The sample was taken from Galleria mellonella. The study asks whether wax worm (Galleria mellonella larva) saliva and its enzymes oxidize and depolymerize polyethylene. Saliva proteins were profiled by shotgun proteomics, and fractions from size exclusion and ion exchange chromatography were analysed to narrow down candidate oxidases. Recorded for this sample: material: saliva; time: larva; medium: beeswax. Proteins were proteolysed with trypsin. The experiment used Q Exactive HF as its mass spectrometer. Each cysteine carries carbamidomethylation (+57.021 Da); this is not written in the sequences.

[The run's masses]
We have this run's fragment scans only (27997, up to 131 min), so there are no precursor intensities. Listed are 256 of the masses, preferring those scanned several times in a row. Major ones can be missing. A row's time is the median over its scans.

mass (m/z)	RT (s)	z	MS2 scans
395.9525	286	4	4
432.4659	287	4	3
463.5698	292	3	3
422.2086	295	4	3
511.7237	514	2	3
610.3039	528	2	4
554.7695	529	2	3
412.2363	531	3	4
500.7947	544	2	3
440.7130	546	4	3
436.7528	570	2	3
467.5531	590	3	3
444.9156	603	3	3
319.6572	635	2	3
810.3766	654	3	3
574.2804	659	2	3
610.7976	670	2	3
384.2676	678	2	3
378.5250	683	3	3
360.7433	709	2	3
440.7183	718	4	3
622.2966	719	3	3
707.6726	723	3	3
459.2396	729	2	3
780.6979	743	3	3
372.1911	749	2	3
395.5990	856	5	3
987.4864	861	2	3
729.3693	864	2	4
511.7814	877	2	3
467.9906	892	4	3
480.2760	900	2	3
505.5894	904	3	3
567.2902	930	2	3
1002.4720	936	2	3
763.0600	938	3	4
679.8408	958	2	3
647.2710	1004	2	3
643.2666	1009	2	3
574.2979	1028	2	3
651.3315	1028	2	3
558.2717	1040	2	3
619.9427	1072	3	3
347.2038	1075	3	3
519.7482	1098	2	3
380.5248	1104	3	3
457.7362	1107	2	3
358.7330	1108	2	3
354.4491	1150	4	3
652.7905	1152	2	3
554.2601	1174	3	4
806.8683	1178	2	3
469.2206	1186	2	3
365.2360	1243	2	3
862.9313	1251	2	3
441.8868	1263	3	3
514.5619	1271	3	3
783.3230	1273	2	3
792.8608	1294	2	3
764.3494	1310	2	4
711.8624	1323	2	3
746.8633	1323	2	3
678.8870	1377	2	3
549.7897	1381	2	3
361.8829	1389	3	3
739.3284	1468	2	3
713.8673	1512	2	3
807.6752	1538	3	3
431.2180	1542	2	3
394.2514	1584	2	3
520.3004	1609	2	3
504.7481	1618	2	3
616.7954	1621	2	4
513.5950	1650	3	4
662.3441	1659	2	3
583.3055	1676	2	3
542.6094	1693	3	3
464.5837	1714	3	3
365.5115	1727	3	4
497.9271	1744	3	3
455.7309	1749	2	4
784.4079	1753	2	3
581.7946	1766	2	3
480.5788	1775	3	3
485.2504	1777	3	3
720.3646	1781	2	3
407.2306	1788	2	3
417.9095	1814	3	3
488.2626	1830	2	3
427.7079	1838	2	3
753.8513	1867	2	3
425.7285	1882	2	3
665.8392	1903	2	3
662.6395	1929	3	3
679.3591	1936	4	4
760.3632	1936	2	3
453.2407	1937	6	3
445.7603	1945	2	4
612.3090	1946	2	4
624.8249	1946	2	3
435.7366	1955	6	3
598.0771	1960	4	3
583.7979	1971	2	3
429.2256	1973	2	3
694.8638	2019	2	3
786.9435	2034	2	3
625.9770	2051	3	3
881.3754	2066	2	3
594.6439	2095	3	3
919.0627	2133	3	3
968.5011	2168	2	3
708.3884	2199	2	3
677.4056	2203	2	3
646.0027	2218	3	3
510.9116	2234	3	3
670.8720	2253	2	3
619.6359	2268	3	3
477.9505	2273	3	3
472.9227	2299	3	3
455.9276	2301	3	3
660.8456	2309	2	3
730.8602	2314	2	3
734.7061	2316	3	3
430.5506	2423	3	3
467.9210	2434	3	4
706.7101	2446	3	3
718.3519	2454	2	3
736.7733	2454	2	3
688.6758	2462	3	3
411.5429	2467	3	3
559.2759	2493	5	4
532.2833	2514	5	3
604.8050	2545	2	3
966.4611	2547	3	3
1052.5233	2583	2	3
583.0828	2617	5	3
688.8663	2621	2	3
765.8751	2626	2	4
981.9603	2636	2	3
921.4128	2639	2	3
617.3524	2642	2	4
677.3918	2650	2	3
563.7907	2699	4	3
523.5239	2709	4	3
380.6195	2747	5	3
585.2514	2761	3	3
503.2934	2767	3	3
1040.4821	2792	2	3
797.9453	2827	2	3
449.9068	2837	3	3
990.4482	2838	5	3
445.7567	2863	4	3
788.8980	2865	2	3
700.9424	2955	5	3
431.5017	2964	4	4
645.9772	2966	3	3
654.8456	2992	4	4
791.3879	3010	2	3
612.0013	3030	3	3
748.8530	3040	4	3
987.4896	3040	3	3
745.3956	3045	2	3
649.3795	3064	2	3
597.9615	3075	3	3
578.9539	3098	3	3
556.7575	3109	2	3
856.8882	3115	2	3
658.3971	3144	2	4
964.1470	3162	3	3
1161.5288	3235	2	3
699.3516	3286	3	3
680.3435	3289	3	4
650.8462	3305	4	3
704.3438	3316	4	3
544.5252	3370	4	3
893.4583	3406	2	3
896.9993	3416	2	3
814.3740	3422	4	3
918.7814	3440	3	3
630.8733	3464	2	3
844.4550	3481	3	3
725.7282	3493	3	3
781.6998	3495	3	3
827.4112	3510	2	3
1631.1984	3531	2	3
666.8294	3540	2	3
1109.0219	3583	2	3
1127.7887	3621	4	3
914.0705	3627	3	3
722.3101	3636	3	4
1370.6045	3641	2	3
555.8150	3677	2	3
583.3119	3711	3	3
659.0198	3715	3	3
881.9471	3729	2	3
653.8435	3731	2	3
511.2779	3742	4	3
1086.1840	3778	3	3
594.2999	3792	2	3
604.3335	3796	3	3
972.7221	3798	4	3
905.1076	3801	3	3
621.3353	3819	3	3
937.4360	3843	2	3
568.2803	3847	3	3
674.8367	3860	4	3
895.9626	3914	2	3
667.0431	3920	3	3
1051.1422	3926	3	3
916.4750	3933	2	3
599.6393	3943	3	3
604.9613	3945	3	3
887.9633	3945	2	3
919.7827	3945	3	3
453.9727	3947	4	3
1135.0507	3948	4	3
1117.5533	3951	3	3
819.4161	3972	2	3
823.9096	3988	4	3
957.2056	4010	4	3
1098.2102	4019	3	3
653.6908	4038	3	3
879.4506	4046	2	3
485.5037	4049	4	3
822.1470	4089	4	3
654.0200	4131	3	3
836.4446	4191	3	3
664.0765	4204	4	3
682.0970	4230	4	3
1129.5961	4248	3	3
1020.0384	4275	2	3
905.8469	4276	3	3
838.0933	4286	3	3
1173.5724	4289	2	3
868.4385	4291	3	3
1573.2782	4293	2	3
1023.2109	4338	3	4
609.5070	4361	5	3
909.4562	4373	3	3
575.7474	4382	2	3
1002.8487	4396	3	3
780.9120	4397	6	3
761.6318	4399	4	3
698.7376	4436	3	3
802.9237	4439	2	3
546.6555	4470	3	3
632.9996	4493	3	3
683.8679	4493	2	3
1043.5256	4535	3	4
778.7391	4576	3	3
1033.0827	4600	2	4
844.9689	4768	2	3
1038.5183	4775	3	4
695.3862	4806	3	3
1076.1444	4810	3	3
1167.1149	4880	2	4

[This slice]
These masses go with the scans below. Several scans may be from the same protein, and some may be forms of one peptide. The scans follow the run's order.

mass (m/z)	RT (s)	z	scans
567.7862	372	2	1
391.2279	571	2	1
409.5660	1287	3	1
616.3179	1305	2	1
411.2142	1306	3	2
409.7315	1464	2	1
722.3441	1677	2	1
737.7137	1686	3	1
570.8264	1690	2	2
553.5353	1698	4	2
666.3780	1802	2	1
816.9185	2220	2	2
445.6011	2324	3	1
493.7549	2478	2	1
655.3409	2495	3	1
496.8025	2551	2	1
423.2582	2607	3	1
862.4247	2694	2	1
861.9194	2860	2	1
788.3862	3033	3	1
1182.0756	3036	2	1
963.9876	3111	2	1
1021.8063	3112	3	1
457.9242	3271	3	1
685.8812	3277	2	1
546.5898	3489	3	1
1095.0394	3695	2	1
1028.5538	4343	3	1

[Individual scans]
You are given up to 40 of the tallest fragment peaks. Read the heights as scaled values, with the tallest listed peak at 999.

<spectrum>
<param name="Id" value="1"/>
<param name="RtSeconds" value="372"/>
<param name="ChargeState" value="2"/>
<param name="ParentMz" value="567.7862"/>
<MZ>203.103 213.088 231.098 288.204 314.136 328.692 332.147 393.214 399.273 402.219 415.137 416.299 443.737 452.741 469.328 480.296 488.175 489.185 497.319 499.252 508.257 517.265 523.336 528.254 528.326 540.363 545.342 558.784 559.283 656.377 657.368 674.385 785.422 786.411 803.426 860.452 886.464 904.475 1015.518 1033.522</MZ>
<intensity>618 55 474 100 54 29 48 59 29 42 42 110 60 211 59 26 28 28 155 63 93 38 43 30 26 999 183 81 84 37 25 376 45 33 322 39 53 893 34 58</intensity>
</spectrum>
Fragment matches:
m/z 288.204: y2
m/z 416.299: y3
m/z 545.342: y4
m/z 674.385: y5
m/z 803.426: y6
m/z 402.219: y6(2+)
m/z 904.475: y7
m/z 452.741: y7(2+)
m/z 1033.522: y8
m/z 517.265: y8(2+)
m/z 231.098: b2
m/z 332.147: b3
m/z 399.273: y3-NH3
m/z 656.377: y5-H2O
m/z 328.692: y5-H2O(2+)
m/z 785.422: y6-H2O
m/z 393.214: y6-H2O(2+)
m/z 886.464: y7-H2O
m/z 443.737: y7-H2O(2+)
m/z 508.257: y8-H2O(2+)
m/z 213.088: b2-H2O
m/z 314.136: b3-H2O
m/z 203.103: a2
m/z 558.784: precursor-H2O(2+)
m/z 489.185: internal-ETEE
m/z 559.283: precursor-H2O(2+) 13C
Candidates:
1) TETEEEKLR 0.99
From: Carboxylic ester hydrolase (LOC113510374, A0ABM3MJ07)

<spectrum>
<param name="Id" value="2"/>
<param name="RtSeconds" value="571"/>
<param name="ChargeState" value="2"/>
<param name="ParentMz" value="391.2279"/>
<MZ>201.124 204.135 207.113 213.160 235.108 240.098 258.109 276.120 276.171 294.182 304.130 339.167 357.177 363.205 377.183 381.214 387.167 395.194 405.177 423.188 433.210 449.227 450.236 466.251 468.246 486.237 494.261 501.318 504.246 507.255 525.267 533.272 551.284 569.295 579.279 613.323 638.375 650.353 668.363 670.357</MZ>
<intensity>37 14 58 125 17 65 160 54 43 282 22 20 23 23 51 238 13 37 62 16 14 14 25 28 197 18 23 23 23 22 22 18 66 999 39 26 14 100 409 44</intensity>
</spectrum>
Fragment matches:
m/z 294.182: y2
m/z 381.214: y3
m/z 468.246: y4
m/z 569.295: y5
m/z 668.363: y6
m/z 213.160: b2
m/z 276.171: y2-H2O
m/z 363.205: y3-H2O
m/z 450.236: y4-H2O
m/z 551.284: y5-H2O
m/z 650.353: y6-H2O
m/z 201.124: internal-VT
m/z 207.113: internal-SF-CO
m/z 235.108: internal-SF
m/z 258.109: internal-TSS-H2O
m/z 276.120: internal-TSS
m/z 423.188: internal-TSSF
Candidates:
1) IVTSSFK 0.99
From: Lysosomal Pro-X carboxypeptidase (LOC113516374, A0A6J1WND4)

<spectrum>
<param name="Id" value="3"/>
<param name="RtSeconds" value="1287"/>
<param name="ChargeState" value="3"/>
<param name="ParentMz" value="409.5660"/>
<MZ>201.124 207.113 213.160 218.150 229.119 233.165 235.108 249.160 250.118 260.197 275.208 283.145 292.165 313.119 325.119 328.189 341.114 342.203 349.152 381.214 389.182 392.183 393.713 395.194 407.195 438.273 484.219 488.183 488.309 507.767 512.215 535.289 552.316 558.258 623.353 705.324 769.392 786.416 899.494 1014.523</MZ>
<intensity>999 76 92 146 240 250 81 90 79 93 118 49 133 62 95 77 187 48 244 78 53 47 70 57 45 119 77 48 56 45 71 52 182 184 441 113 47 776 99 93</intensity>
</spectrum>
Fragment matches:
m/z 275.208: y2
m/z 438.273: y3
m/z 552.316: y4
m/z 623.353: y5
m/z 786.416: y6
m/z 393.713: y6(2+)
m/z 899.494: y7
m/z 1014.523: y8
m/z 507.767: y8(2+)
m/z 213.160: b2
m/z 328.189: b3
m/z 535.289: y4-NH3
m/z 769.392: y6-NH3
m/z 342.203: internal-LDI
m/z 349.152: internal-YAN
m/z 392.183: internal-DIY
m/z 512.215: internal-YANY
Candidates:
1) VLDIYANYKK 0.99
From: Lysosomal Pro-X carboxypeptidase (LOC113516374, A0A6J1WND4)

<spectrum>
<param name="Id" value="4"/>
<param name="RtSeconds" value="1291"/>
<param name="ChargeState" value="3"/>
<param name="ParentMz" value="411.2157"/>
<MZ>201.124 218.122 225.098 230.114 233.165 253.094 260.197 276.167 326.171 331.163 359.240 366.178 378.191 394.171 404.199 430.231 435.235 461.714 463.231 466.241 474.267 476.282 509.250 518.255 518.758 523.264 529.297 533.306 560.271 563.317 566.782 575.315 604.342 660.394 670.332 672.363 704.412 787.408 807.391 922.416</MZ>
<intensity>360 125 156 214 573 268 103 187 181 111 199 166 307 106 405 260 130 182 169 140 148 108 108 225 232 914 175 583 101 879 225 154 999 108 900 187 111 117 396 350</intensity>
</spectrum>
Fragment matches:
m/z 466.241: y3
m/z 523.264: y4
m/z 670.332: y5
m/z 807.391: y6
m/z 404.199: y6(2+)
m/z 922.416: y7
m/z 461.714: y7(2+)
m/z 518.255: y8(2+)
m/z 566.782: y9(2+)
m/z 378.191: y9(3+)
m/z 509.250: y8-H2O(2+)
m/z 326.171: internal-PLD
m/z 366.178: internal-LDH
m/z 463.231: internal-PLDH
m/z 518.758: y8(2+) 13C
Candidates:
1) VPLDHFGYQR 0.90
From: Lysosomal Pro-X carboxypeptidase (LOC113516374, A0A6J1WND4)

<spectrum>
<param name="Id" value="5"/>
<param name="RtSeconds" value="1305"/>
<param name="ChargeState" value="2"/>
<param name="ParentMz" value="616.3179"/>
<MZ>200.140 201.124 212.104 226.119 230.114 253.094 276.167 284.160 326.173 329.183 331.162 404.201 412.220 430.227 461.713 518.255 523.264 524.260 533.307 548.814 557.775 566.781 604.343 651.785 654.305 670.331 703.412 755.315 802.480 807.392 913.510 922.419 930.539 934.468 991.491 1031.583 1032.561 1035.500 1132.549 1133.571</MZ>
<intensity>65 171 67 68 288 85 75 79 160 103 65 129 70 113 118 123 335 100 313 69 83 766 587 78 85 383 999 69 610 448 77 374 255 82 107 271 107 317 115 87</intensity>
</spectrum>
Same neutral mass as scan 4, in a different charge state and at about the same time. Recurring here: that scan's y4, y5, y6, y6(2+), y7, y7(2+), y8(2+) and y9(2+).
Fragment matches:
m/z 523.264: y4
m/z 670.331: y5
m/z 807.392: y6
m/z 404.201: y6(2+)
m/z 922.419: y7
m/z 461.713: y7(2+)
m/z 1035.500: y8
m/z 518.255: y8(2+)
m/z 1132.549: y9
m/z 566.781: y9(2+)
m/z 557.775: y9-H2O(2+)
m/z 326.173: internal-PLD
Candidates:
1) VPLDHFGYQR 0.99
From: Lysosomal Pro-X carboxypeptidase (LOC113516374, A0A6J1WND4)
Apparently also in the isolation window: VTTQVVAGSLTR [z=2] - b2 201.124, y2 276.167, y5 533.307, y6 604.343, y7 703.412, y8 802.480, y9 930.539, y10 1031.583

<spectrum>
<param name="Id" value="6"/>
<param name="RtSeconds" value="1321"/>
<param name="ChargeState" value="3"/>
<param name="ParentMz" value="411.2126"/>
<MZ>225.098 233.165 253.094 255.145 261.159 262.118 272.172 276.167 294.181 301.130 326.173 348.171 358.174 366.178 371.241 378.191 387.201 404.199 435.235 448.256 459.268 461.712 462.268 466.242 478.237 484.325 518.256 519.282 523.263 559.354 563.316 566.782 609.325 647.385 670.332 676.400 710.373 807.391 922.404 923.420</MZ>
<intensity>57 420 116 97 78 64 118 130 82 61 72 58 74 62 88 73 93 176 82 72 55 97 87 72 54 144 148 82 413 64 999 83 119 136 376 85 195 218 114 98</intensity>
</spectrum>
Same neutral mass as scan 5, at another charge and at about the same time. The peaks in common include that scan's y4, y5, y6, y6(2+), y7(2+), y8(2+) and y9(2+).
Fragment matches:
m/z 466.242: y3
m/z 523.263: y4
m/z 670.332: y5
m/z 807.391: y6
m/z 404.199: y6(2+)
m/z 461.712: y7(2+)
m/z 518.256: y8(2+)
m/z 566.782: y9(2+)
m/z 378.191: y9(3+)
m/z 326.173: internal-PLD
m/z 366.178: internal-LDH
Candidates:
1) VPLDHFGYQR 0.99
From: Lysosomal Pro-X carboxypeptidase (LOC113516374, A0A6J1WND4)

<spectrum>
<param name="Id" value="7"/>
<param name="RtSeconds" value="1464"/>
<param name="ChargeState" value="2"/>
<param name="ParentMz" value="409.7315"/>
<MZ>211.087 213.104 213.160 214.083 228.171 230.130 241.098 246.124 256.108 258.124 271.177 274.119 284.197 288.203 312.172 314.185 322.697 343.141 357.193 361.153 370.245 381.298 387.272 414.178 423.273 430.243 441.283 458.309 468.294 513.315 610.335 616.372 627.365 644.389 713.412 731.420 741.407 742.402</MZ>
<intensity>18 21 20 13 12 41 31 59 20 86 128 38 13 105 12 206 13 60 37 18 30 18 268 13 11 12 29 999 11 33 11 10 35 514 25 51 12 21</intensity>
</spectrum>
Fragment matches:
m/z 288.203: y2
m/z 387.272: y3
m/z 458.309: y4
m/z 644.389: y5
m/z 322.697: y5(2+)
m/z 731.420: y6
m/z 361.153: b3
m/z 271.177: y2-NH3
m/z 370.245: y3-NH3
m/z 441.283: y4-NH3
m/z 627.365: y5-NH3
m/z 314.185: y5-NH3(2+)
m/z 713.412: y6-H2O
m/z 343.141: b3-H2O
m/z 414.178: b4-H2O
m/z 213.160: internal-VL
m/z 230.130: internal-WA-CO
m/z 246.124: internal-SW-CO
m/z 256.108: internal-SW-H2O
m/z 258.124: internal-WA
m/z 274.119: internal-SW
m/z 284.197: internal-AVL
m/z 357.193: internal-WAV
Candidates:
1) SSWAVLR 0.99
From: Lysosomal Pro-X carboxypeptidase (LOC113516374, A0A6J1WND4)

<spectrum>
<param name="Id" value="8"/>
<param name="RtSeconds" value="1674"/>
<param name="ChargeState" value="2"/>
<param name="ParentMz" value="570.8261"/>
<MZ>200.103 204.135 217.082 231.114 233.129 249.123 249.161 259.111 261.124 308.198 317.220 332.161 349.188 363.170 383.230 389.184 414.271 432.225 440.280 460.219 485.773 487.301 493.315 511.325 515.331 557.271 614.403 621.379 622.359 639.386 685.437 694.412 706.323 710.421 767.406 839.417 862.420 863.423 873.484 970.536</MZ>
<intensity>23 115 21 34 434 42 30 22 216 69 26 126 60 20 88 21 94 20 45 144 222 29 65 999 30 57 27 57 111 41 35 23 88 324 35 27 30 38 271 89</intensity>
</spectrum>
Fragment matches:
m/z 204.135: y2
m/z 317.220: y3
m/z 414.271: y4
m/z 511.325: y5
m/z 639.386: y6
m/z 710.421: y7
m/z 873.484: y8
m/z 970.536: y9
m/z 485.773: y9(2+)
m/z 622.359: y6-NH3
m/z 200.103: internal-AQ
m/z 233.129: internal-PY-CO
m/z 261.124: internal-PY
m/z 308.198: internal-PPI
m/z 332.161: internal-PYA
m/z 363.170: internal-YAQ
m/z 460.219: internal-PYAQ
m/z 557.271: internal-PYAQP
Candidates:
1) GIPYAQPPIGK 0.99
From: Carboxylic ester hydrolase (LOC113510374, A0ABM3MJ07)

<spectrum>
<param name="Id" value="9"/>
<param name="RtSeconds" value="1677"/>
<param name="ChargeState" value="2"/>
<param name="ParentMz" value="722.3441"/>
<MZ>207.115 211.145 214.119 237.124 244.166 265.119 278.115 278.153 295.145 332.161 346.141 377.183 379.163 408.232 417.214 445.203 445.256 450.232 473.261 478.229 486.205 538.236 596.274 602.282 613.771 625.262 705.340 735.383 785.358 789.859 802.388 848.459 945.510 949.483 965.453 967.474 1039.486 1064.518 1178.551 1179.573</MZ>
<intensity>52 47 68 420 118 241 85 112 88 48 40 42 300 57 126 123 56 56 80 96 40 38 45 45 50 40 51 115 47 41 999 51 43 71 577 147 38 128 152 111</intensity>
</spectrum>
Fragment matches:
m/z 445.256: y4
m/z 705.340: y6
m/z 802.388: y7
m/z 965.453: y8
m/z 1064.518: y9
m/z 1178.551: y10
m/z 265.119: b2
m/z 379.163: b3
m/z 478.229: b4
m/z 785.358: y7-NH3
m/z 237.124: a2
m/z 450.232: a4
m/z 214.119: internal-NV
m/z 278.115: internal-YN
m/z 377.183: internal-YNV
m/z 486.205: internal-PMEQ
Candidates:
1) TYNVYPMEQAAR picked at isotope +1 0.99
From: Lysosomal Pro-X carboxypeptidase (LOC113516374, A0A6J1WND4)

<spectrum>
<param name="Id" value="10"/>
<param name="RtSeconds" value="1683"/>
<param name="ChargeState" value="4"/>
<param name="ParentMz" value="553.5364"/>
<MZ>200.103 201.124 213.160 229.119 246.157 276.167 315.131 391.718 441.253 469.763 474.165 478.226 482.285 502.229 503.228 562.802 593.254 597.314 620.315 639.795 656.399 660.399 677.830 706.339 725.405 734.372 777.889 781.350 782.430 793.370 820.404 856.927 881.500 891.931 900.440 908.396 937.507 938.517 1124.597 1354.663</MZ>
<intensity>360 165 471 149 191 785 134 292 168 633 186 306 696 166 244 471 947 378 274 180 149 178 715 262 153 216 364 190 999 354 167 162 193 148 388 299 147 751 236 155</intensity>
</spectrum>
Fragment matches:
m/z 246.157: y2
m/z 482.285: y4
m/z 597.314: y5
m/z 725.405: y6
m/z 782.430: y7
m/z 391.718: y7(2+)
m/z 881.500: y8
m/z 441.253: y8(2+)
m/z 938.517: y9
m/z 469.763: y9(2+)
m/z 1124.597: y10
m/z 562.802: y10(2+)
m/z 620.315: y11(2+)
m/z 1354.663: y12
m/z 677.830: y12(2+)
m/z 734.372: y13(2+)
m/z 777.889: y14(2+)
m/z 856.927: y16(2+)
m/z 900.440: y17(2+)
m/z 213.160: b2
m/z 891.931: y17-NH3(2+)
m/z 200.103: internal-AQ
m/z 201.124: internal-SI
m/z 229.119: internal-ID
m/z 474.165: internal-DDWG
Candidates:
1) VIAQSGTSIDDWGVGKDHVAR 0.99
From: Carboxylic ester hydrolase (LOC113510374, A0ABM3MJ07)

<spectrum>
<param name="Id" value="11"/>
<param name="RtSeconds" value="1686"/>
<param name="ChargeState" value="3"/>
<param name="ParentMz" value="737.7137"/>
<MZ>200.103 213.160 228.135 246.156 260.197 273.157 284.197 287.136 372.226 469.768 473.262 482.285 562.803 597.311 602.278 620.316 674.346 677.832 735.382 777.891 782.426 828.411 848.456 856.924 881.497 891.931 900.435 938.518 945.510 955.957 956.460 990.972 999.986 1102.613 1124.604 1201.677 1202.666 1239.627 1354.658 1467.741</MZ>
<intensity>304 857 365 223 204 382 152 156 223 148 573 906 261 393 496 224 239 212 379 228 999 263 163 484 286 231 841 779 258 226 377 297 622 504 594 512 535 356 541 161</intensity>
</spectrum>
Same neutral mass as scan 10, at another charge and at about the same time. The peaks in common include scan 10's y10, y10(2+), y11(2+), y12, y12(2+), y14(2+), y16(2+) and y17(2+).
Fragment matches:
m/z 246.156: y2
m/z 482.285: y4
m/z 597.311: y5
m/z 782.426: y7
m/z 881.497: y8
m/z 938.518: y9
m/z 469.768: y9(2+)
m/z 1124.604: y10
m/z 562.803: y10(2+)
m/z 1239.627: y11
m/z 620.316: y11(2+)
m/z 1354.658: y12
m/z 677.832: y12(2+)
m/z 1467.741: y13
m/z 777.891: y14(2+)
m/z 828.411: y15(2+)
m/z 856.924: y16(2+)
m/z 900.435: y17(2+)
m/z 999.986: y19(2+)
m/z 213.160: b2
m/z 284.197: b3
m/z 891.931: y17-NH3(2+)
m/z 955.957: y18-NH3(2+)
m/z 200.103: internal-AQ
m/z 287.136: internal-AQS
m/z 956.460: y18-NH3(2+) 13C
Candidates:
1) VIAQSGTSIDDWGVGKDHVAR 0.99
From: Carboxylic ester hydrolase (LOC113510374, A0ABM3MJ07)

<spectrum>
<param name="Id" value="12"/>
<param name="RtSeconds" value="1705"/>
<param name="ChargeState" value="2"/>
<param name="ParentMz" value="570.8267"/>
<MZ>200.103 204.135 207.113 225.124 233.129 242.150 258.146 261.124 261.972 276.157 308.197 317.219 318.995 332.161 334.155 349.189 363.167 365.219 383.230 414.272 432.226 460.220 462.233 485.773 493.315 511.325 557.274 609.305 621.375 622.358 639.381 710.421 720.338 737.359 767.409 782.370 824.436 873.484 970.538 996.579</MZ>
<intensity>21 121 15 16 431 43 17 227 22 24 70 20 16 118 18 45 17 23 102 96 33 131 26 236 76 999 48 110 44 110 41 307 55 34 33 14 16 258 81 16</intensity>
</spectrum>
Same precursor as scan 8. The peaks in common include that scan's y3, y4, y5, y6, y7, y8, y9 and y9(2+).
Fragment matches:
m/z 204.135: y2
m/z 317.219: y3
m/z 414.272: y4
m/z 511.325: y5
m/z 639.381: y6
m/z 710.421: y7
m/z 873.484: y8
m/z 970.538: y9
m/z 485.773: y9(2+)
m/z 824.436: b8
m/z 622.358: y6-NH3
m/z 200.103: internal-AQ
m/z 233.129: internal-PY-CO
m/z 261.124: internal-PY
m/z 308.197: internal-PPI
m/z 332.161: internal-PYA
m/z 363.167: internal-YAQ
m/z 365.219: internal-PPIG
m/z 460.220: internal-PYAQ
m/z 557.274: internal-PYAQP
Candidates:
1) GIPYAQPPIGK 0.99
From: Carboxylic ester hydrolase (LOC113510374, A0ABM3MJ07)

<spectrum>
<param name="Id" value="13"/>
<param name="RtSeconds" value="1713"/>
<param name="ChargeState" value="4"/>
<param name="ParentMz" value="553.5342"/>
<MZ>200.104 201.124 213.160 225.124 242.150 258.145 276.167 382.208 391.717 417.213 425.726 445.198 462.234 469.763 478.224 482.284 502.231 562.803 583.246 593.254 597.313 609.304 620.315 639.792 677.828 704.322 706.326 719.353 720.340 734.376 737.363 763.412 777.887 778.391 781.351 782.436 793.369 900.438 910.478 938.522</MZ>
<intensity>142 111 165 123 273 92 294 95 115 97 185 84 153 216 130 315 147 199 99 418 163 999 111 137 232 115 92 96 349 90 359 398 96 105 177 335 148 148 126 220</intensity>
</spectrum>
The same precursor as scan 10. The peaks in common include that scan's y9, y9(2+), y10(2+), y11(2+), y12(2+), y13(2+), y14(2+) and y17(2+).
Fragment matches:
m/z 482.284: y4
m/z 597.313: y5
m/z 782.436: y7
m/z 391.717: y7(2+)
m/z 938.522: y9
m/z 469.763: y9(2+)
m/z 562.803: y10(2+)
m/z 620.315: y11(2+)
m/z 677.828: y12(2+)
m/z 734.376: y13(2+)
m/z 777.887: y14(2+)
m/z 900.438: y17(2+)
m/z 213.160: b2
m/z 778.391: y14(2+) 13C
Candidates:
1) VIAQSGTSIDDWGVGKDHVAR 0.99
From: Carboxylic ester hydrolase (LOC113510374, A0ABM3MJ07)

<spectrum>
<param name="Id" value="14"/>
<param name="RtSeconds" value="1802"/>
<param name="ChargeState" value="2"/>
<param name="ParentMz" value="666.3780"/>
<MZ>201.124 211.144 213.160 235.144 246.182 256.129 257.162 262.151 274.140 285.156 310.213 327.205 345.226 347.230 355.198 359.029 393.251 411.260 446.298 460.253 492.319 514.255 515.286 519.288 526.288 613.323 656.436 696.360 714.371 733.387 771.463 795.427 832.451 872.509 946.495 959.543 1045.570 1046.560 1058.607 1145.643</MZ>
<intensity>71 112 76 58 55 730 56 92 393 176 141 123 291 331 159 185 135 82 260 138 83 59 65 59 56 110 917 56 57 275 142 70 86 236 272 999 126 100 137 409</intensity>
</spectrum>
Fragment matches:
m/z 246.182: y2
m/z 347.230: y3
m/z 446.298: y4
m/z 656.436: y6
m/z 771.463: y7
m/z 872.509: y8
m/z 959.543: y9
m/z 1058.607: y10
m/z 1145.643: y11
m/z 274.140: b3
m/z 256.129: b3-H2O
m/z 355.198: b4-H2O
m/z 201.124: internal-VT
m/z 211.144: internal-PI
m/z 213.160: internal-IV
m/z 310.213: internal-PIV
m/z 411.260: internal-PIVT
Candidates:
1) SVSVSTDPIVTVK 0.99
From: Carboxylic ester hydrolase (LOC113510374, A0ABM3MJ07)

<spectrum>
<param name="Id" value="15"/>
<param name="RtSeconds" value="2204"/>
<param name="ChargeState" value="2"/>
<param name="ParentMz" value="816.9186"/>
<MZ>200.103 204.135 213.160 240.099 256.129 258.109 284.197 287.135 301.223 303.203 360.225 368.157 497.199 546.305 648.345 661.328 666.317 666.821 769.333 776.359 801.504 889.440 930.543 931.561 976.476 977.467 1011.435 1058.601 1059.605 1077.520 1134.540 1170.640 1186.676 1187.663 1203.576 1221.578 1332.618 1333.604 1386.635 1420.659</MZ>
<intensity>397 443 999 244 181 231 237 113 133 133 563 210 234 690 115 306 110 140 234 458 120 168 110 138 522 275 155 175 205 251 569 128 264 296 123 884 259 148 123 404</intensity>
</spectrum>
Relative to scan 10, this peptide measures about 578.29 Da lighter. Recurring here: that scan's b2. Shifted by that mass: scan 10's y7 to 204.135 (y2 here), y8 to 303.203 (y3 here), y9 to 360.225 (y4 here), y10 to 546.305 (y5 here), y12 to 776.359 (y7 here).
Fragment matches:
m/z 204.135: y2
m/z 303.203: y3
m/z 360.225: y4
m/z 546.305: y5
m/z 661.328: y6
m/z 776.359: y7
m/z 889.440: y8
m/z 976.476: y9
m/z 1077.520: y10
m/z 1134.540: y11
m/z 1221.578: y12
m/z 1420.659: y14
m/z 213.160: b2
m/z 284.197: b3
m/z 1203.576: y12-H2O
m/z 1332.618: y13-NH3
m/z 666.317: y13-H2O(2+)
m/z 200.103: internal-AQ
m/z 287.135: internal-AQS
m/z 666.821: y13-H2O(2+) 13C
Candidates:
1) VIAQSGTSIDDWGVGK 0.99
From: Carboxylic ester hydrolase (LOC113510374, A0ABM3MJ07)

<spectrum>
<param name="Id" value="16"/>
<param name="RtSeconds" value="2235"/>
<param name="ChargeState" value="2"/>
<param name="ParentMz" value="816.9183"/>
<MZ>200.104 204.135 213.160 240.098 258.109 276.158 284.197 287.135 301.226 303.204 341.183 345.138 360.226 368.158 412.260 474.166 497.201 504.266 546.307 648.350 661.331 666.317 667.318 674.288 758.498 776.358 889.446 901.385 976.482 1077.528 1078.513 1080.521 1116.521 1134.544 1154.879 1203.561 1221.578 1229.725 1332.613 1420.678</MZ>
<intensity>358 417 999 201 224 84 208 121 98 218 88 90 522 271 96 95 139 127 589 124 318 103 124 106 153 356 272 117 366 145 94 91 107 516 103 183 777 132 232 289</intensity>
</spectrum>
Same precursor as scan 15. Recurring here: scan 15's y6, y7, y8, y9, y10, y11, y12 and y14.
Fragment matches:
m/z 204.135: y2
m/z 303.204: y3
m/z 360.226: y4
m/z 546.307: y5
m/z 661.331: y6
m/z 776.358: y7
m/z 889.446: y8
m/z 976.482: y9
m/z 1077.528: y10
m/z 1134.544: y11
m/z 1221.578: y12
m/z 1420.678: y14
m/z 213.160: b2
m/z 284.197: b3
m/z 412.260: b4
m/z 1116.521: y11-H2O
m/z 1203.561: y12-H2O
m/z 1332.613: y13-NH3
m/z 666.317: y13-H2O(2+)
m/z 200.104: internal-AQ
m/z 287.135: internal-AQS
m/z 474.166: internal-DDWG
Candidates:
1) VIAQSGTSIDDWGVGK 0.99
From: Carboxylic ester hydrolase (LOC113510374, A0ABM3MJ07)

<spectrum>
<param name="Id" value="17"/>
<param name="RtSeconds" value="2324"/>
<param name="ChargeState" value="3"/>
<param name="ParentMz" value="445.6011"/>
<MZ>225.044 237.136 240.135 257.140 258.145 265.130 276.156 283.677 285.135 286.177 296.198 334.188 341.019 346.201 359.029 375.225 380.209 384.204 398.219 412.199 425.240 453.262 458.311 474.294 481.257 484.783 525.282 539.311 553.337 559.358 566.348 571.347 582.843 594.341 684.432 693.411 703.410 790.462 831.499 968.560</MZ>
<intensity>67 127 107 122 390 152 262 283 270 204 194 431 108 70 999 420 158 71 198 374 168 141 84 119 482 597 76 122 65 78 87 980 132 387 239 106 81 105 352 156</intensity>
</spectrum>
Fragment matches:
m/z 276.156: y2
m/z 375.225: y3
m/z 474.294: y4
m/z 571.347: y5
m/z 286.177: y5(2+)
m/z 684.432: y6
m/z 831.499: y7
m/z 968.560: y8
m/z 484.783: y8(2+)
m/z 582.843: y10(2+)
m/z 258.145: y2-H2O
m/z 553.337: y5-H2O
m/z 237.136: internal-VH
m/z 257.140: internal-HF-CO
m/z 285.135: internal-HF
m/z 296.198: internal-PVV
m/z 334.188: internal-PVH
m/z 384.204: internal-VHF
m/z 398.219: internal-HFI
m/z 425.240: internal-PVVE
m/z 481.257: internal-PVHF
m/z 594.341: internal-PVHFI
Candidates:
1) GLPVHFIPVVEK 0.99
From: Carboxylic ester hydrolase (LOC113510374, A0ABM3MJ07)

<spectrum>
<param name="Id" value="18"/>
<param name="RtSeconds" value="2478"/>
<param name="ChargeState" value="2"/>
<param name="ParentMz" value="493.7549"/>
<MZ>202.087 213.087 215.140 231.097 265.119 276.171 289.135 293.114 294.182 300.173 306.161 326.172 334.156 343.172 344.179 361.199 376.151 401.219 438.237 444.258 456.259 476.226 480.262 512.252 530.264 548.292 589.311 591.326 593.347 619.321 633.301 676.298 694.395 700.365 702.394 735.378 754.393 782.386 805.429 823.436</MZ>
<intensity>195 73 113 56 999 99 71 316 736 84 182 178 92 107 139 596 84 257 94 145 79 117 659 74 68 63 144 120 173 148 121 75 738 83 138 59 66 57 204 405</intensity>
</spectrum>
Fragment matches:
m/z 294.182: y2
m/z 480.262: y3
m/z 593.347: y4
m/z 694.395: y5
m/z 823.436: y6
m/z 293.114: b2
m/z 276.171: y2-H2O
m/z 805.429: y6-H2O
m/z 376.151: b3-H2O
m/z 265.119: a2
m/z 213.087: internal-ET-H2O
m/z 215.140: internal-TL
m/z 231.097: internal-ET
m/z 300.173: internal-LW
m/z 306.161: internal-WF-CO
m/z 334.156: internal-WF
m/z 401.219: internal-TLW
m/z 530.264: internal-ETLW
m/z 548.292: internal-TLWF
Candidates:
1) YETLWFK 0.99
From: Lysosomal Pro-X carboxypeptidase (LOC113516374, A0A6J1WND4)

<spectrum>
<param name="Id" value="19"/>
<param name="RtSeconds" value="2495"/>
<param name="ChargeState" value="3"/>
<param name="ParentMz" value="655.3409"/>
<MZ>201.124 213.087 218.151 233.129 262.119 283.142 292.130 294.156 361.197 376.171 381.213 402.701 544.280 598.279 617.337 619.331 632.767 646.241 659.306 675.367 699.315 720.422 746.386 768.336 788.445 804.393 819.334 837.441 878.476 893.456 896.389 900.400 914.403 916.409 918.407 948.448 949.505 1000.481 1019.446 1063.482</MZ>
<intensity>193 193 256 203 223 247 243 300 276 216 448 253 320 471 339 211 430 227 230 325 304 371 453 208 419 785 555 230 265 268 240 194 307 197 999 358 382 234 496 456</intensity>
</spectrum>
Fragment matches:
m/z 381.213: y3
m/z 544.280: y4
m/z 804.393: y6
m/z 402.701: y6(2+)
m/z 948.448: y8
m/z 1063.482: y9
m/z 675.367: b7
m/z 788.445: b8
Candidates:
1) LKGSTSTLLN(+0.98)GSPYYSFK 0.85
From: Carboxylic ester hydrolase (LOC113510374, A0ABM3MJ07)

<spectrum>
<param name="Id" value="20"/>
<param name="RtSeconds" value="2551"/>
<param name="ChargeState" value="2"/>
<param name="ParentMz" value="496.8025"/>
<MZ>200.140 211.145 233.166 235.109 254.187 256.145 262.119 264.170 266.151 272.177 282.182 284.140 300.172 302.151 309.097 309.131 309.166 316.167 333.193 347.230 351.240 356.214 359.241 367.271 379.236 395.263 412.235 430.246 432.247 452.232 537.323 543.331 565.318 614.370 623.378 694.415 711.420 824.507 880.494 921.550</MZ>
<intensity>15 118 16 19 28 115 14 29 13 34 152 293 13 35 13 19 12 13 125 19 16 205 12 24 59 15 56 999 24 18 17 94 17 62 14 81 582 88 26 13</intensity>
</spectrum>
Fragment matches:
m/z 333.193: y2
m/z 430.246: y3
m/z 543.331: y4
m/z 614.370: y5
m/z 711.420: y6
m/z 356.214: y6(2+)
m/z 824.507: y7
m/z 921.550: y8
m/z 282.182: b3
m/z 379.236: b4
m/z 316.167: y2-NH3
m/z 412.235: y3-H2O
m/z 264.170: b3-H2O
m/z 254.187: a3
m/z 351.240: a4
m/z 211.145: internal-PL
m/z 256.145: internal-PW-CO
m/z 284.140: internal-PW
m/z 565.318: internal-PAIPW
Candidates:
1) APLPAIPWK 0.99
From: Carboxylic ester hydrolase (LOC113510374, A0ABM3MJ07)
Apparently also in the isolation window: LWAYLTVK [z=2] - b2 300.172, y3 347.230, y5 623.378, y6 694.415, y7 880.494

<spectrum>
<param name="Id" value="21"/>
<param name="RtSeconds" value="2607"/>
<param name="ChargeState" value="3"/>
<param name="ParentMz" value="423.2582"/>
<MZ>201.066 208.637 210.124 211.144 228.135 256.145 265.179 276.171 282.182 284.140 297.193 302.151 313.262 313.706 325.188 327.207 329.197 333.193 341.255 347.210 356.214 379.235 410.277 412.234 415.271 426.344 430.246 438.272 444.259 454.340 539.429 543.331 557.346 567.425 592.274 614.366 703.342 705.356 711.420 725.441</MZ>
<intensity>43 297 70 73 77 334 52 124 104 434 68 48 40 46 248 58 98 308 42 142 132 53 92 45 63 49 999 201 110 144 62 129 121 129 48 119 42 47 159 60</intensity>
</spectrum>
Against scan 20, the neutral mass is about 275.16 Da heavier. Recurring here: scan 20's y2, y3, y4, y5, y6 and y6(2+). Moved by the same mass: scan 20's b3 to 557.346 (b5 here).
Fragment matches:
m/z 333.193: y2
m/z 430.246: y3
m/z 543.331: y4
m/z 614.366: y5
m/z 711.420: y6
m/z 356.214: y6(2+)
m/z 276.171: b2
m/z 347.210: b3
m/z 444.259: b4
m/z 557.346: b5
m/z 725.441: b7
m/z 412.234: y3-H2O
m/z 329.197: b3-H2O
m/z 211.144: internal-PL
m/z 256.145: internal-PW-CO
m/z 282.182: internal-APL
m/z 284.140: internal-PW
m/z 297.193: internal-KAP
m/z 379.235: internal-APLP
m/z 410.277: internal-KAPL
Candidates:
1) FKAPLPAIPWK 0.99
From: Carboxylic ester hydrolase (LOC113510374, A0ABM3MJ07)

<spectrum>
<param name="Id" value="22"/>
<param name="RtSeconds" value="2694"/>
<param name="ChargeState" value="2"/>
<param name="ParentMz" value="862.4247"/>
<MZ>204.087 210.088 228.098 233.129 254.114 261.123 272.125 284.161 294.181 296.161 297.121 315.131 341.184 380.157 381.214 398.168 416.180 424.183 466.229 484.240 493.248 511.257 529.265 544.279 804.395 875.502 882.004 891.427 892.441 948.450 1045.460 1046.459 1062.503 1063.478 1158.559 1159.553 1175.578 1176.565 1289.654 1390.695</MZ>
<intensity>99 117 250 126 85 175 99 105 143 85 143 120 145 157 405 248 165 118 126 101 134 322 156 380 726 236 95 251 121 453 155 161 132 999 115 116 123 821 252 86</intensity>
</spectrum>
Fragment matches:
m/z 294.181: y2
m/z 381.214: y3
m/z 544.279: y4
m/z 804.395: y6
m/z 891.427: y7
m/z 948.450: y8
m/z 1063.478: y9
m/z 1176.565: y10
m/z 1289.654: y11
m/z 1390.695: y12
m/z 1045.460: y9-H2O
m/z 1046.459: y9-NH3
m/z 1158.559: y10-H2O
m/z 228.098: b3-H2O
m/z 315.131: b4-H2O
m/z 416.180: b5-H2O
m/z 529.265: b6-H2O
m/z 233.129: internal-PY-CO
m/z 261.123: internal-PY
m/z 1159.553: y10-H2O 13C
Candidates:
1) GSTSTLLN(+0.98)GSPYYSFK picked at isotope +1 0.90
From: Carboxylic ester hydrolase (LOC113510374, A0ABM3MJ07)

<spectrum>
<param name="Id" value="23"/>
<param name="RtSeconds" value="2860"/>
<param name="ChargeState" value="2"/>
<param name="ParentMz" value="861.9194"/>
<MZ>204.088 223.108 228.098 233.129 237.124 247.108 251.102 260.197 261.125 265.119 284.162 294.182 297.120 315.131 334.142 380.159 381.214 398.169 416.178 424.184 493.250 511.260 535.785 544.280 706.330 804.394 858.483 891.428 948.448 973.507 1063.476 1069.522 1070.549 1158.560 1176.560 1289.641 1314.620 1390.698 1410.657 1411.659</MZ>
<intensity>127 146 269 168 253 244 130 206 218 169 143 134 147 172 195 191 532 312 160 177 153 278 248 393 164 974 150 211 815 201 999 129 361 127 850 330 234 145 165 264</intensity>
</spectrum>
Compared with scan 19, the neutral mass is about 241.18 Da lighter. Shared peaks include that scan's y3, y4, y6, y8 and y9.
Fragment matches:
m/z 294.182: y2
m/z 381.214: y3
m/z 544.280: y4
m/z 804.394: y6
m/z 891.428: y7
m/z 948.448: y8
m/z 1063.476: y9
m/z 1176.560: y10
m/z 1289.641: y11
m/z 1390.698: y12
m/z 228.098: b3-H2O
m/z 315.131: b4-H2O
m/z 416.178: b5-H2O
m/z 223.108: internal-YS-CO
m/z 233.129: internal-PY-CO
m/z 251.102: internal-YS
m/z 261.125: internal-PY
m/z 380.159: internal-YSF-H2O
m/z 398.169: internal-YSF
Candidates:
1) GSTSTLLN(+0.98)GSPYYSFK 0.99
From: Carboxylic ester hydrolase (LOC113510374, A0ABM3MJ07)

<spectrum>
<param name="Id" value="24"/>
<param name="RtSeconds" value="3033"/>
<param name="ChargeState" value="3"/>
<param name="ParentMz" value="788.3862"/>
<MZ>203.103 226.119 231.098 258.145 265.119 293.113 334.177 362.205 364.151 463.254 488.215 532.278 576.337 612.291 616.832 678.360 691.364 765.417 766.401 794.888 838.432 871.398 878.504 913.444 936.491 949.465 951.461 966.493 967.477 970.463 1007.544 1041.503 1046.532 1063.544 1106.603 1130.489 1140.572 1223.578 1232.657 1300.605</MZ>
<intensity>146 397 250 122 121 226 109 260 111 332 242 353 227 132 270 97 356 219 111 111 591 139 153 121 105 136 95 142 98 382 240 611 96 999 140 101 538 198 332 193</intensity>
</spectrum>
Fragment matches:
m/z 362.205: y3
m/z 463.254: y4
m/z 576.337: y5
m/z 691.364: y6
m/z 838.432: y7
m/z 966.493: y8
m/z 1063.544: y9
m/z 532.278: y9(2+)
m/z 1223.578: y10
m/z 612.291: y10(2+)
m/z 334.177: b3
m/z 913.444: b8
m/z 970.463: b9
m/z 1041.503: b10
m/z 1140.572: b11
m/z 1300.605: b12
m/z 258.145: y2-NH3
m/z 949.465: y8-NH3
m/z 226.119: internal-PQ
m/z 265.119: internal-YE-CO
m/z 293.113: internal-YE
m/z 364.151: internal-YEA
m/z 488.215: internal-PQFD
Candidates:
1) GIYEAIEHGAVCPQFDITSQK 0.99
From: Carboxylic ester hydrolase (LOC113510374, A0ABM3MJ07)
Apparently also in the isolation window: TENPQEIYDNILK [z=2] - b2 231.098, y6 765.417, y7 878.504, y8 1007.544, y10 1232.657

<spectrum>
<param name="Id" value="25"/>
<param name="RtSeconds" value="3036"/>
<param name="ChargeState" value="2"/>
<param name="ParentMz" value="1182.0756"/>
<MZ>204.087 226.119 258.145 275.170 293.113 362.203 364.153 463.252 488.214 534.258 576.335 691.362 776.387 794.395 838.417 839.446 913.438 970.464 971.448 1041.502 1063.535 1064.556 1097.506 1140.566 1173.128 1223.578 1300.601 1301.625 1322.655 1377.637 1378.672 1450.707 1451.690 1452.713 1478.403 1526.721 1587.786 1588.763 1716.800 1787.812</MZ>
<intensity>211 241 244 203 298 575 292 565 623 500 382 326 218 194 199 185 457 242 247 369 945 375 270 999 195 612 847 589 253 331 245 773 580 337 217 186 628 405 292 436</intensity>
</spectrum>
Same neutral mass as scan 24, in a different charge state and at about the same time. The peaks in common include that scan's b12, y3, y4, y5, y6, y7, y9 and y10.
Fragment matches:
m/z 275.170: y2
m/z 362.203: y3
m/z 463.252: y4
m/z 576.335: y5
m/z 691.362: y6
m/z 838.417: y7
m/z 1063.535: y9
m/z 1223.578: y10
m/z 1322.655: y11
m/z 1450.707: y13
m/z 1587.786: y14
m/z 794.395: y14(2+)
m/z 1716.800: y15
m/z 534.258: b5
m/z 776.387: b7
m/z 913.438: b8
m/z 970.464: b9
m/z 1041.502: b10
m/z 1140.566: b11
m/z 1300.601: b12
m/z 1787.812: b16
m/z 258.145: y2-NH3
m/z 226.119: internal-PQ
m/z 293.113: internal-YE
m/z 364.153: internal-YEA
m/z 488.214: internal-PQFD
Candidates:
1) GIYEAIEHGAVCPQFDITSQK 0.99
From: Carboxylic ester hydrolase (LOC113510374, A0ABM3MJ07)

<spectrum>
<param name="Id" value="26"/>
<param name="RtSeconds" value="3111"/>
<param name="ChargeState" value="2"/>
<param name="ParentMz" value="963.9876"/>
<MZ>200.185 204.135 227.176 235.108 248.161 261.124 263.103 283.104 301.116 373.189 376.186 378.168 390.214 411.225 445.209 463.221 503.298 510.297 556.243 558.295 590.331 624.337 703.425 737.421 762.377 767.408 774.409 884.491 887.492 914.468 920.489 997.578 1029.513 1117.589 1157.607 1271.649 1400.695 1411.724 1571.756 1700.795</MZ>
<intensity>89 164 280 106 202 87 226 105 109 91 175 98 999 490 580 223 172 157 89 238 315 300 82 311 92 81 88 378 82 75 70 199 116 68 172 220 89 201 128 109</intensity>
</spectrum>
Fragment matches:
m/z 248.161: y2
m/z 411.225: y3
m/z 510.297: y4
m/z 624.337: y5
m/z 737.421: y6
m/z 884.491: y7
m/z 997.578: y8
m/z 1157.607: y9
m/z 1271.649: y10
m/z 1400.695: y11
m/z 1571.756: y13
m/z 1700.795: y14
m/z 227.176: b2
m/z 283.104: internal-EGN-H2O
m/z 301.116: internal-EGN
Candidates:
1) LIEGNENCLFLNVYTK 0.99
From: Carboxylic ester hydrolase (LOC113510374, A0ABM3MJ07)

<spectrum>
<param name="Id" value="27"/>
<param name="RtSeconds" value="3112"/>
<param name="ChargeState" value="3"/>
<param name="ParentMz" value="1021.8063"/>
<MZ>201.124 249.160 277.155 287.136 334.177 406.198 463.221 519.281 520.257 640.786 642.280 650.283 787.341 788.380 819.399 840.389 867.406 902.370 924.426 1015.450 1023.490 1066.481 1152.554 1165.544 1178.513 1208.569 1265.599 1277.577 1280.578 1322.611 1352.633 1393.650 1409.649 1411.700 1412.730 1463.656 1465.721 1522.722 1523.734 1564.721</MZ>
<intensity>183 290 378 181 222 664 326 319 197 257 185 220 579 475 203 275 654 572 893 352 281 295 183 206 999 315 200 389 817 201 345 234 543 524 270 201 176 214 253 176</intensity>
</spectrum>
Fragment matches: none made
Candidates: no confident match

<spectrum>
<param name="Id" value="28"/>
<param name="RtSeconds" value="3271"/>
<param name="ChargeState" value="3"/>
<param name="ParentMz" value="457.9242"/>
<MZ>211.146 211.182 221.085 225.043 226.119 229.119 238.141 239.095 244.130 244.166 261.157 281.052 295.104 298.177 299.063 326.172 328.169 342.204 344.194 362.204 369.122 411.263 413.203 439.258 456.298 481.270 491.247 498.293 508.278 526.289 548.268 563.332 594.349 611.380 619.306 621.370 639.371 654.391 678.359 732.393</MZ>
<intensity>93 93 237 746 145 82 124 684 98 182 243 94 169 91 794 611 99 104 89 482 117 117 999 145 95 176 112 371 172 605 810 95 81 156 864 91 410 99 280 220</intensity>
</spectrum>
Fragment matches:
m/z 261.157: y2
m/z 362.204: y3
m/z 491.247: y4
m/z 548.268: y5
m/z 619.306: y6
m/z 732.393: y7
m/z 298.177: b3
m/z 413.203: b4
m/z 526.289: b5
m/z 639.371: b6
m/z 244.130: y2-NH3
m/z 344.194: y3-H2O
m/z 508.278: b5-H2O
m/z 498.293: a5
m/z 611.380: a6
m/z 211.146: internal-PL
m/z 229.119: internal-LD
m/z 326.172: internal-PLD
m/z 342.204: internal-LDI
m/z 439.258: internal-PLDI
Candidates:
1) SPLDILLAGETNK picked at isotope +1 0.99
From: Carboxylic ester hydrolase (LOC113510374, A0ABM3MJ07)

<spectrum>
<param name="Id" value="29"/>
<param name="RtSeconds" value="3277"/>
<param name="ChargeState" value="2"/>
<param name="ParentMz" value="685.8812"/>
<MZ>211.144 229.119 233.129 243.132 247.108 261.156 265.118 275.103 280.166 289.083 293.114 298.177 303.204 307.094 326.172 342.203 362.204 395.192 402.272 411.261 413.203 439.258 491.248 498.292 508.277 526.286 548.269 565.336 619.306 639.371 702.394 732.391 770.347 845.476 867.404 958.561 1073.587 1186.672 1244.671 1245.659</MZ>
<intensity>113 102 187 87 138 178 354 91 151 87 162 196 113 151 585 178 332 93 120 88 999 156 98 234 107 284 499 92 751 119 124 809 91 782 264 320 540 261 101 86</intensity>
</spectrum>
Fragment matches:
m/z 261.156: y2
m/z 362.204: y3
m/z 491.248: y4
m/z 548.269: y5
m/z 619.306: y6
m/z 732.391: y7
m/z 845.476: y8
m/z 958.561: y9
m/z 1073.587: y10
m/z 1186.672: y11
m/z 298.177: b3
m/z 413.203: b4
m/z 526.286: b5
m/z 639.371: b6
m/z 280.166: b3-H2O
m/z 395.192: b4-H2O
m/z 508.277: b5-H2O
m/z 498.292: a5
m/z 211.144: internal-PL
m/z 229.119: internal-LD
m/z 326.172: internal-PLD
m/z 342.203: internal-LDI
m/z 439.258: internal-PLDI
Candidates:
1) SPLDILLAGETNK 0.99
From: Carboxylic ester hydrolase (LOC113510374, A0ABM3MJ07)

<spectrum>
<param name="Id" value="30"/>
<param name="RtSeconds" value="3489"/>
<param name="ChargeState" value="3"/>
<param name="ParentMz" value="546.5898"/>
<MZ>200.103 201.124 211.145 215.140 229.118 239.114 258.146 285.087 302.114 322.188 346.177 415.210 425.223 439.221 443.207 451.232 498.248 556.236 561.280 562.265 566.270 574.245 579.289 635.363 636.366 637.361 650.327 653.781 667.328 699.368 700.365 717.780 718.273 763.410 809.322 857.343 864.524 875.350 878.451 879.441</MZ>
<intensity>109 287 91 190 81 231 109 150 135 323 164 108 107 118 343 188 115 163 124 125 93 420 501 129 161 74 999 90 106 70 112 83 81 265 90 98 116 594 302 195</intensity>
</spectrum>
Fragment matches:
m/z 322.188: y2
m/z 451.232: y3
m/z 579.289: y4
m/z 650.327: y5
m/z 763.410: y6
m/z 239.114: b2
m/z 443.207: b4
m/z 574.245: b5
m/z 875.350: b7
m/z 561.280: y4-H2O
m/z 562.265: y4-NH3
m/z 556.236: b5-H2O
m/z 857.343: b7-H2O
m/z 415.210: a4
m/z 200.103: internal-AQ
m/z 201.124: internal-DI-CO
m/z 229.118: internal-DI
m/z 302.114: internal-WD
Candidates:
1) HTGFMWDIAQEFR 0.99
From: Lysosomal Pro-X carboxypeptidase (LOC113516374, A0A6J1WND4)

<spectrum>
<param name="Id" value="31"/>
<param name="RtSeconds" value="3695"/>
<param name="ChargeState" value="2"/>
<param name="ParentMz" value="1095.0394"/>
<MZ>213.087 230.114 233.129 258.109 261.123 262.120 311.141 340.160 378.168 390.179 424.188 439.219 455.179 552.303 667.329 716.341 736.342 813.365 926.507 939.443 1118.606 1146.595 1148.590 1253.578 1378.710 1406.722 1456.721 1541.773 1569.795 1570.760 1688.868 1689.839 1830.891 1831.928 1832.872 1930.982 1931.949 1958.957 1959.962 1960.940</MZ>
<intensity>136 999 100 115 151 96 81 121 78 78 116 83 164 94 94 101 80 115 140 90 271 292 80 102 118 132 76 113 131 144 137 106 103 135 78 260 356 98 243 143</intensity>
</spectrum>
Fragment matches:
m/z 1959.962: y17
m/z 716.341: b7-H2O
Candidates:
1) GN(+0.98)GPIFFYTGNEGQIEVFAK 0.45
2) GNGPIFFYTGNEGQIEVFAK picked at isotope +1 0.05
From: Lysosomal Pro-X carboxypeptidase (LOC113516374, A0A6J1WND4), if the peptide is right

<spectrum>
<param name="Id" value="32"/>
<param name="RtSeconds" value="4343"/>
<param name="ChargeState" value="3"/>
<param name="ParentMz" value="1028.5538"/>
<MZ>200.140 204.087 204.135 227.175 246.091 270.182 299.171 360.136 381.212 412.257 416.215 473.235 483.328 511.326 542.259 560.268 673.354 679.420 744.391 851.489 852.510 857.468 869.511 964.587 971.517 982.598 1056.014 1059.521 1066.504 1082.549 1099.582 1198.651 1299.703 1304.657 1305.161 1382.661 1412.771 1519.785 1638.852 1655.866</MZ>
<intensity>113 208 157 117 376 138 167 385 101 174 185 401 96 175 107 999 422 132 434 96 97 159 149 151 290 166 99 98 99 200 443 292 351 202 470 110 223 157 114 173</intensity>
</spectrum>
Fragment matches: none made
Candidates: no reliable match

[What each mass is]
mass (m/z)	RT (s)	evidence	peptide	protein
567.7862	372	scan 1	TETEEEKLR	Carboxylic ester hydrolase (A0ABM3MJ07)
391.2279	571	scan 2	IVTSSFK	Lysosomal Pro-X carboxypeptidase (A0A6J1WND4)
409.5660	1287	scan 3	VLDIYANYKK	Lysosomal Pro-X carboxypeptidase (A0A6J1WND4)
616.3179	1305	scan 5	VPLDHFGYQR	Lysosomal Pro-X carboxypeptidase (A0A6J1WND4)
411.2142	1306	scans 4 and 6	VPLDHFGYQR	Lysosomal Pro-X carboxypeptidase (A0A6J1WND4)
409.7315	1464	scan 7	SSWAVLR	Lysosomal Pro-X carboxypeptidase (A0A6J1WND4)
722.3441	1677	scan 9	TYNVYPMEQAAR picked at isotope +1	Lysosomal Pro-X carboxypeptidase (A0A6J1WND4)
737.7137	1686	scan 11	VIAQSGTSIDDWGVGKDHVAR	Carboxylic ester hydrolase (A0ABM3MJ07)
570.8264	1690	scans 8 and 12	GIPYAQPPIGK	Carboxylic ester hydrolase (A0ABM3MJ07)
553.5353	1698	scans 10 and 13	VIAQSGTSIDDWGVGKDHVAR	Carboxylic ester hydrolase (A0ABM3MJ07)
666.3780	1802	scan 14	SVSVSTDPIVTVK	Carboxylic ester hydrolase (A0ABM3MJ07)
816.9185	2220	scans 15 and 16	VIAQSGTSIDDWGVGK	Carboxylic ester hydrolase (A0ABM3MJ07)
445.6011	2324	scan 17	GLPVHFIPVVEK	Carboxylic ester hydrolase (A0ABM3MJ07)
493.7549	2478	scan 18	YETLWFK	Lysosomal Pro-X carboxypeptidase (A0A6J1WND4)
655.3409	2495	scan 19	LKGSTSTLLN(+0.98)GSPYYSFK	Carboxylic ester hydrolase (A0ABM3MJ07)
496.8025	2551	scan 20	APLPAIPWK	Carboxylic ester hydrolase (A0ABM3MJ07)
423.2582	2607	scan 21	FKAPLPAIPWK	Carboxylic ester hydrolase (A0ABM3MJ07)
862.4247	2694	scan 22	GSTSTLLN(+0.98)GSPYYSFK picked at isotope +1	Carboxylic ester hydrolase (A0ABM3MJ07)
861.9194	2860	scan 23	GSTSTLLN(+0.98)GSPYYSFK	Carboxylic ester hydrolase (A0ABM3MJ07)
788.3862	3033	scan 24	GIYEAIEHGAVCPQFDITSQK	Carboxylic ester hydrolase (A0ABM3MJ07)
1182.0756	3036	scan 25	GIYEAIEHGAVCPQFDITSQK	Carboxylic ester hydrolase (A0ABM3MJ07)
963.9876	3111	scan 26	LIEGNENCLFLNVYTK	Carboxylic ester hydrolase (A0ABM3MJ07)
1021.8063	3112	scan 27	not assigned	-
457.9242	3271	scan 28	SPLDILLAGETNK picked at isotope +1	Carboxylic ester hydrolase (A0ABM3MJ07)
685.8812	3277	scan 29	SPLDILLAGETNK	Carboxylic ester hydrolase (A0ABM3MJ07)
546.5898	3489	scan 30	HTGFMWDIAQEFR	Lysosomal Pro-X carboxypeptidase (A0A6J1WND4)
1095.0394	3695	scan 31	GN(+0.98)GPIFFYTGNEGQIEVFAK (only a guess)	Lysosomal Pro-X carboxypeptidase (A0A6J1WND4), if the peptide is right
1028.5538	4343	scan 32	not assigned	-

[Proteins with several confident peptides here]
- Scans 1, 8, 10, 11, 12, 13, 14, 15, 16, 17, 19, 20, 21, 22, 23, 24, 25, 26, 28 and 29: 13 peptides of Carboxylic ester hydrolase (LOC113510374, A0ABM3MJ07). These scans cover residues 22-34, 38-66, 69-116, 235-255, 292-312 and 324-336 of its 561 residues.
- Scans 2, 3, 4, 5, 6, 7, 9, 18 and 30: 7 peptides of Lysosomal Pro-X carboxypeptidase (LOC113516374, A0A6J1WND4). These scans cover residues 21-37, 75-87, 192-198, 210-216, 302-311 and 369-380 of its 462 residues. Scan 31 may belong here too.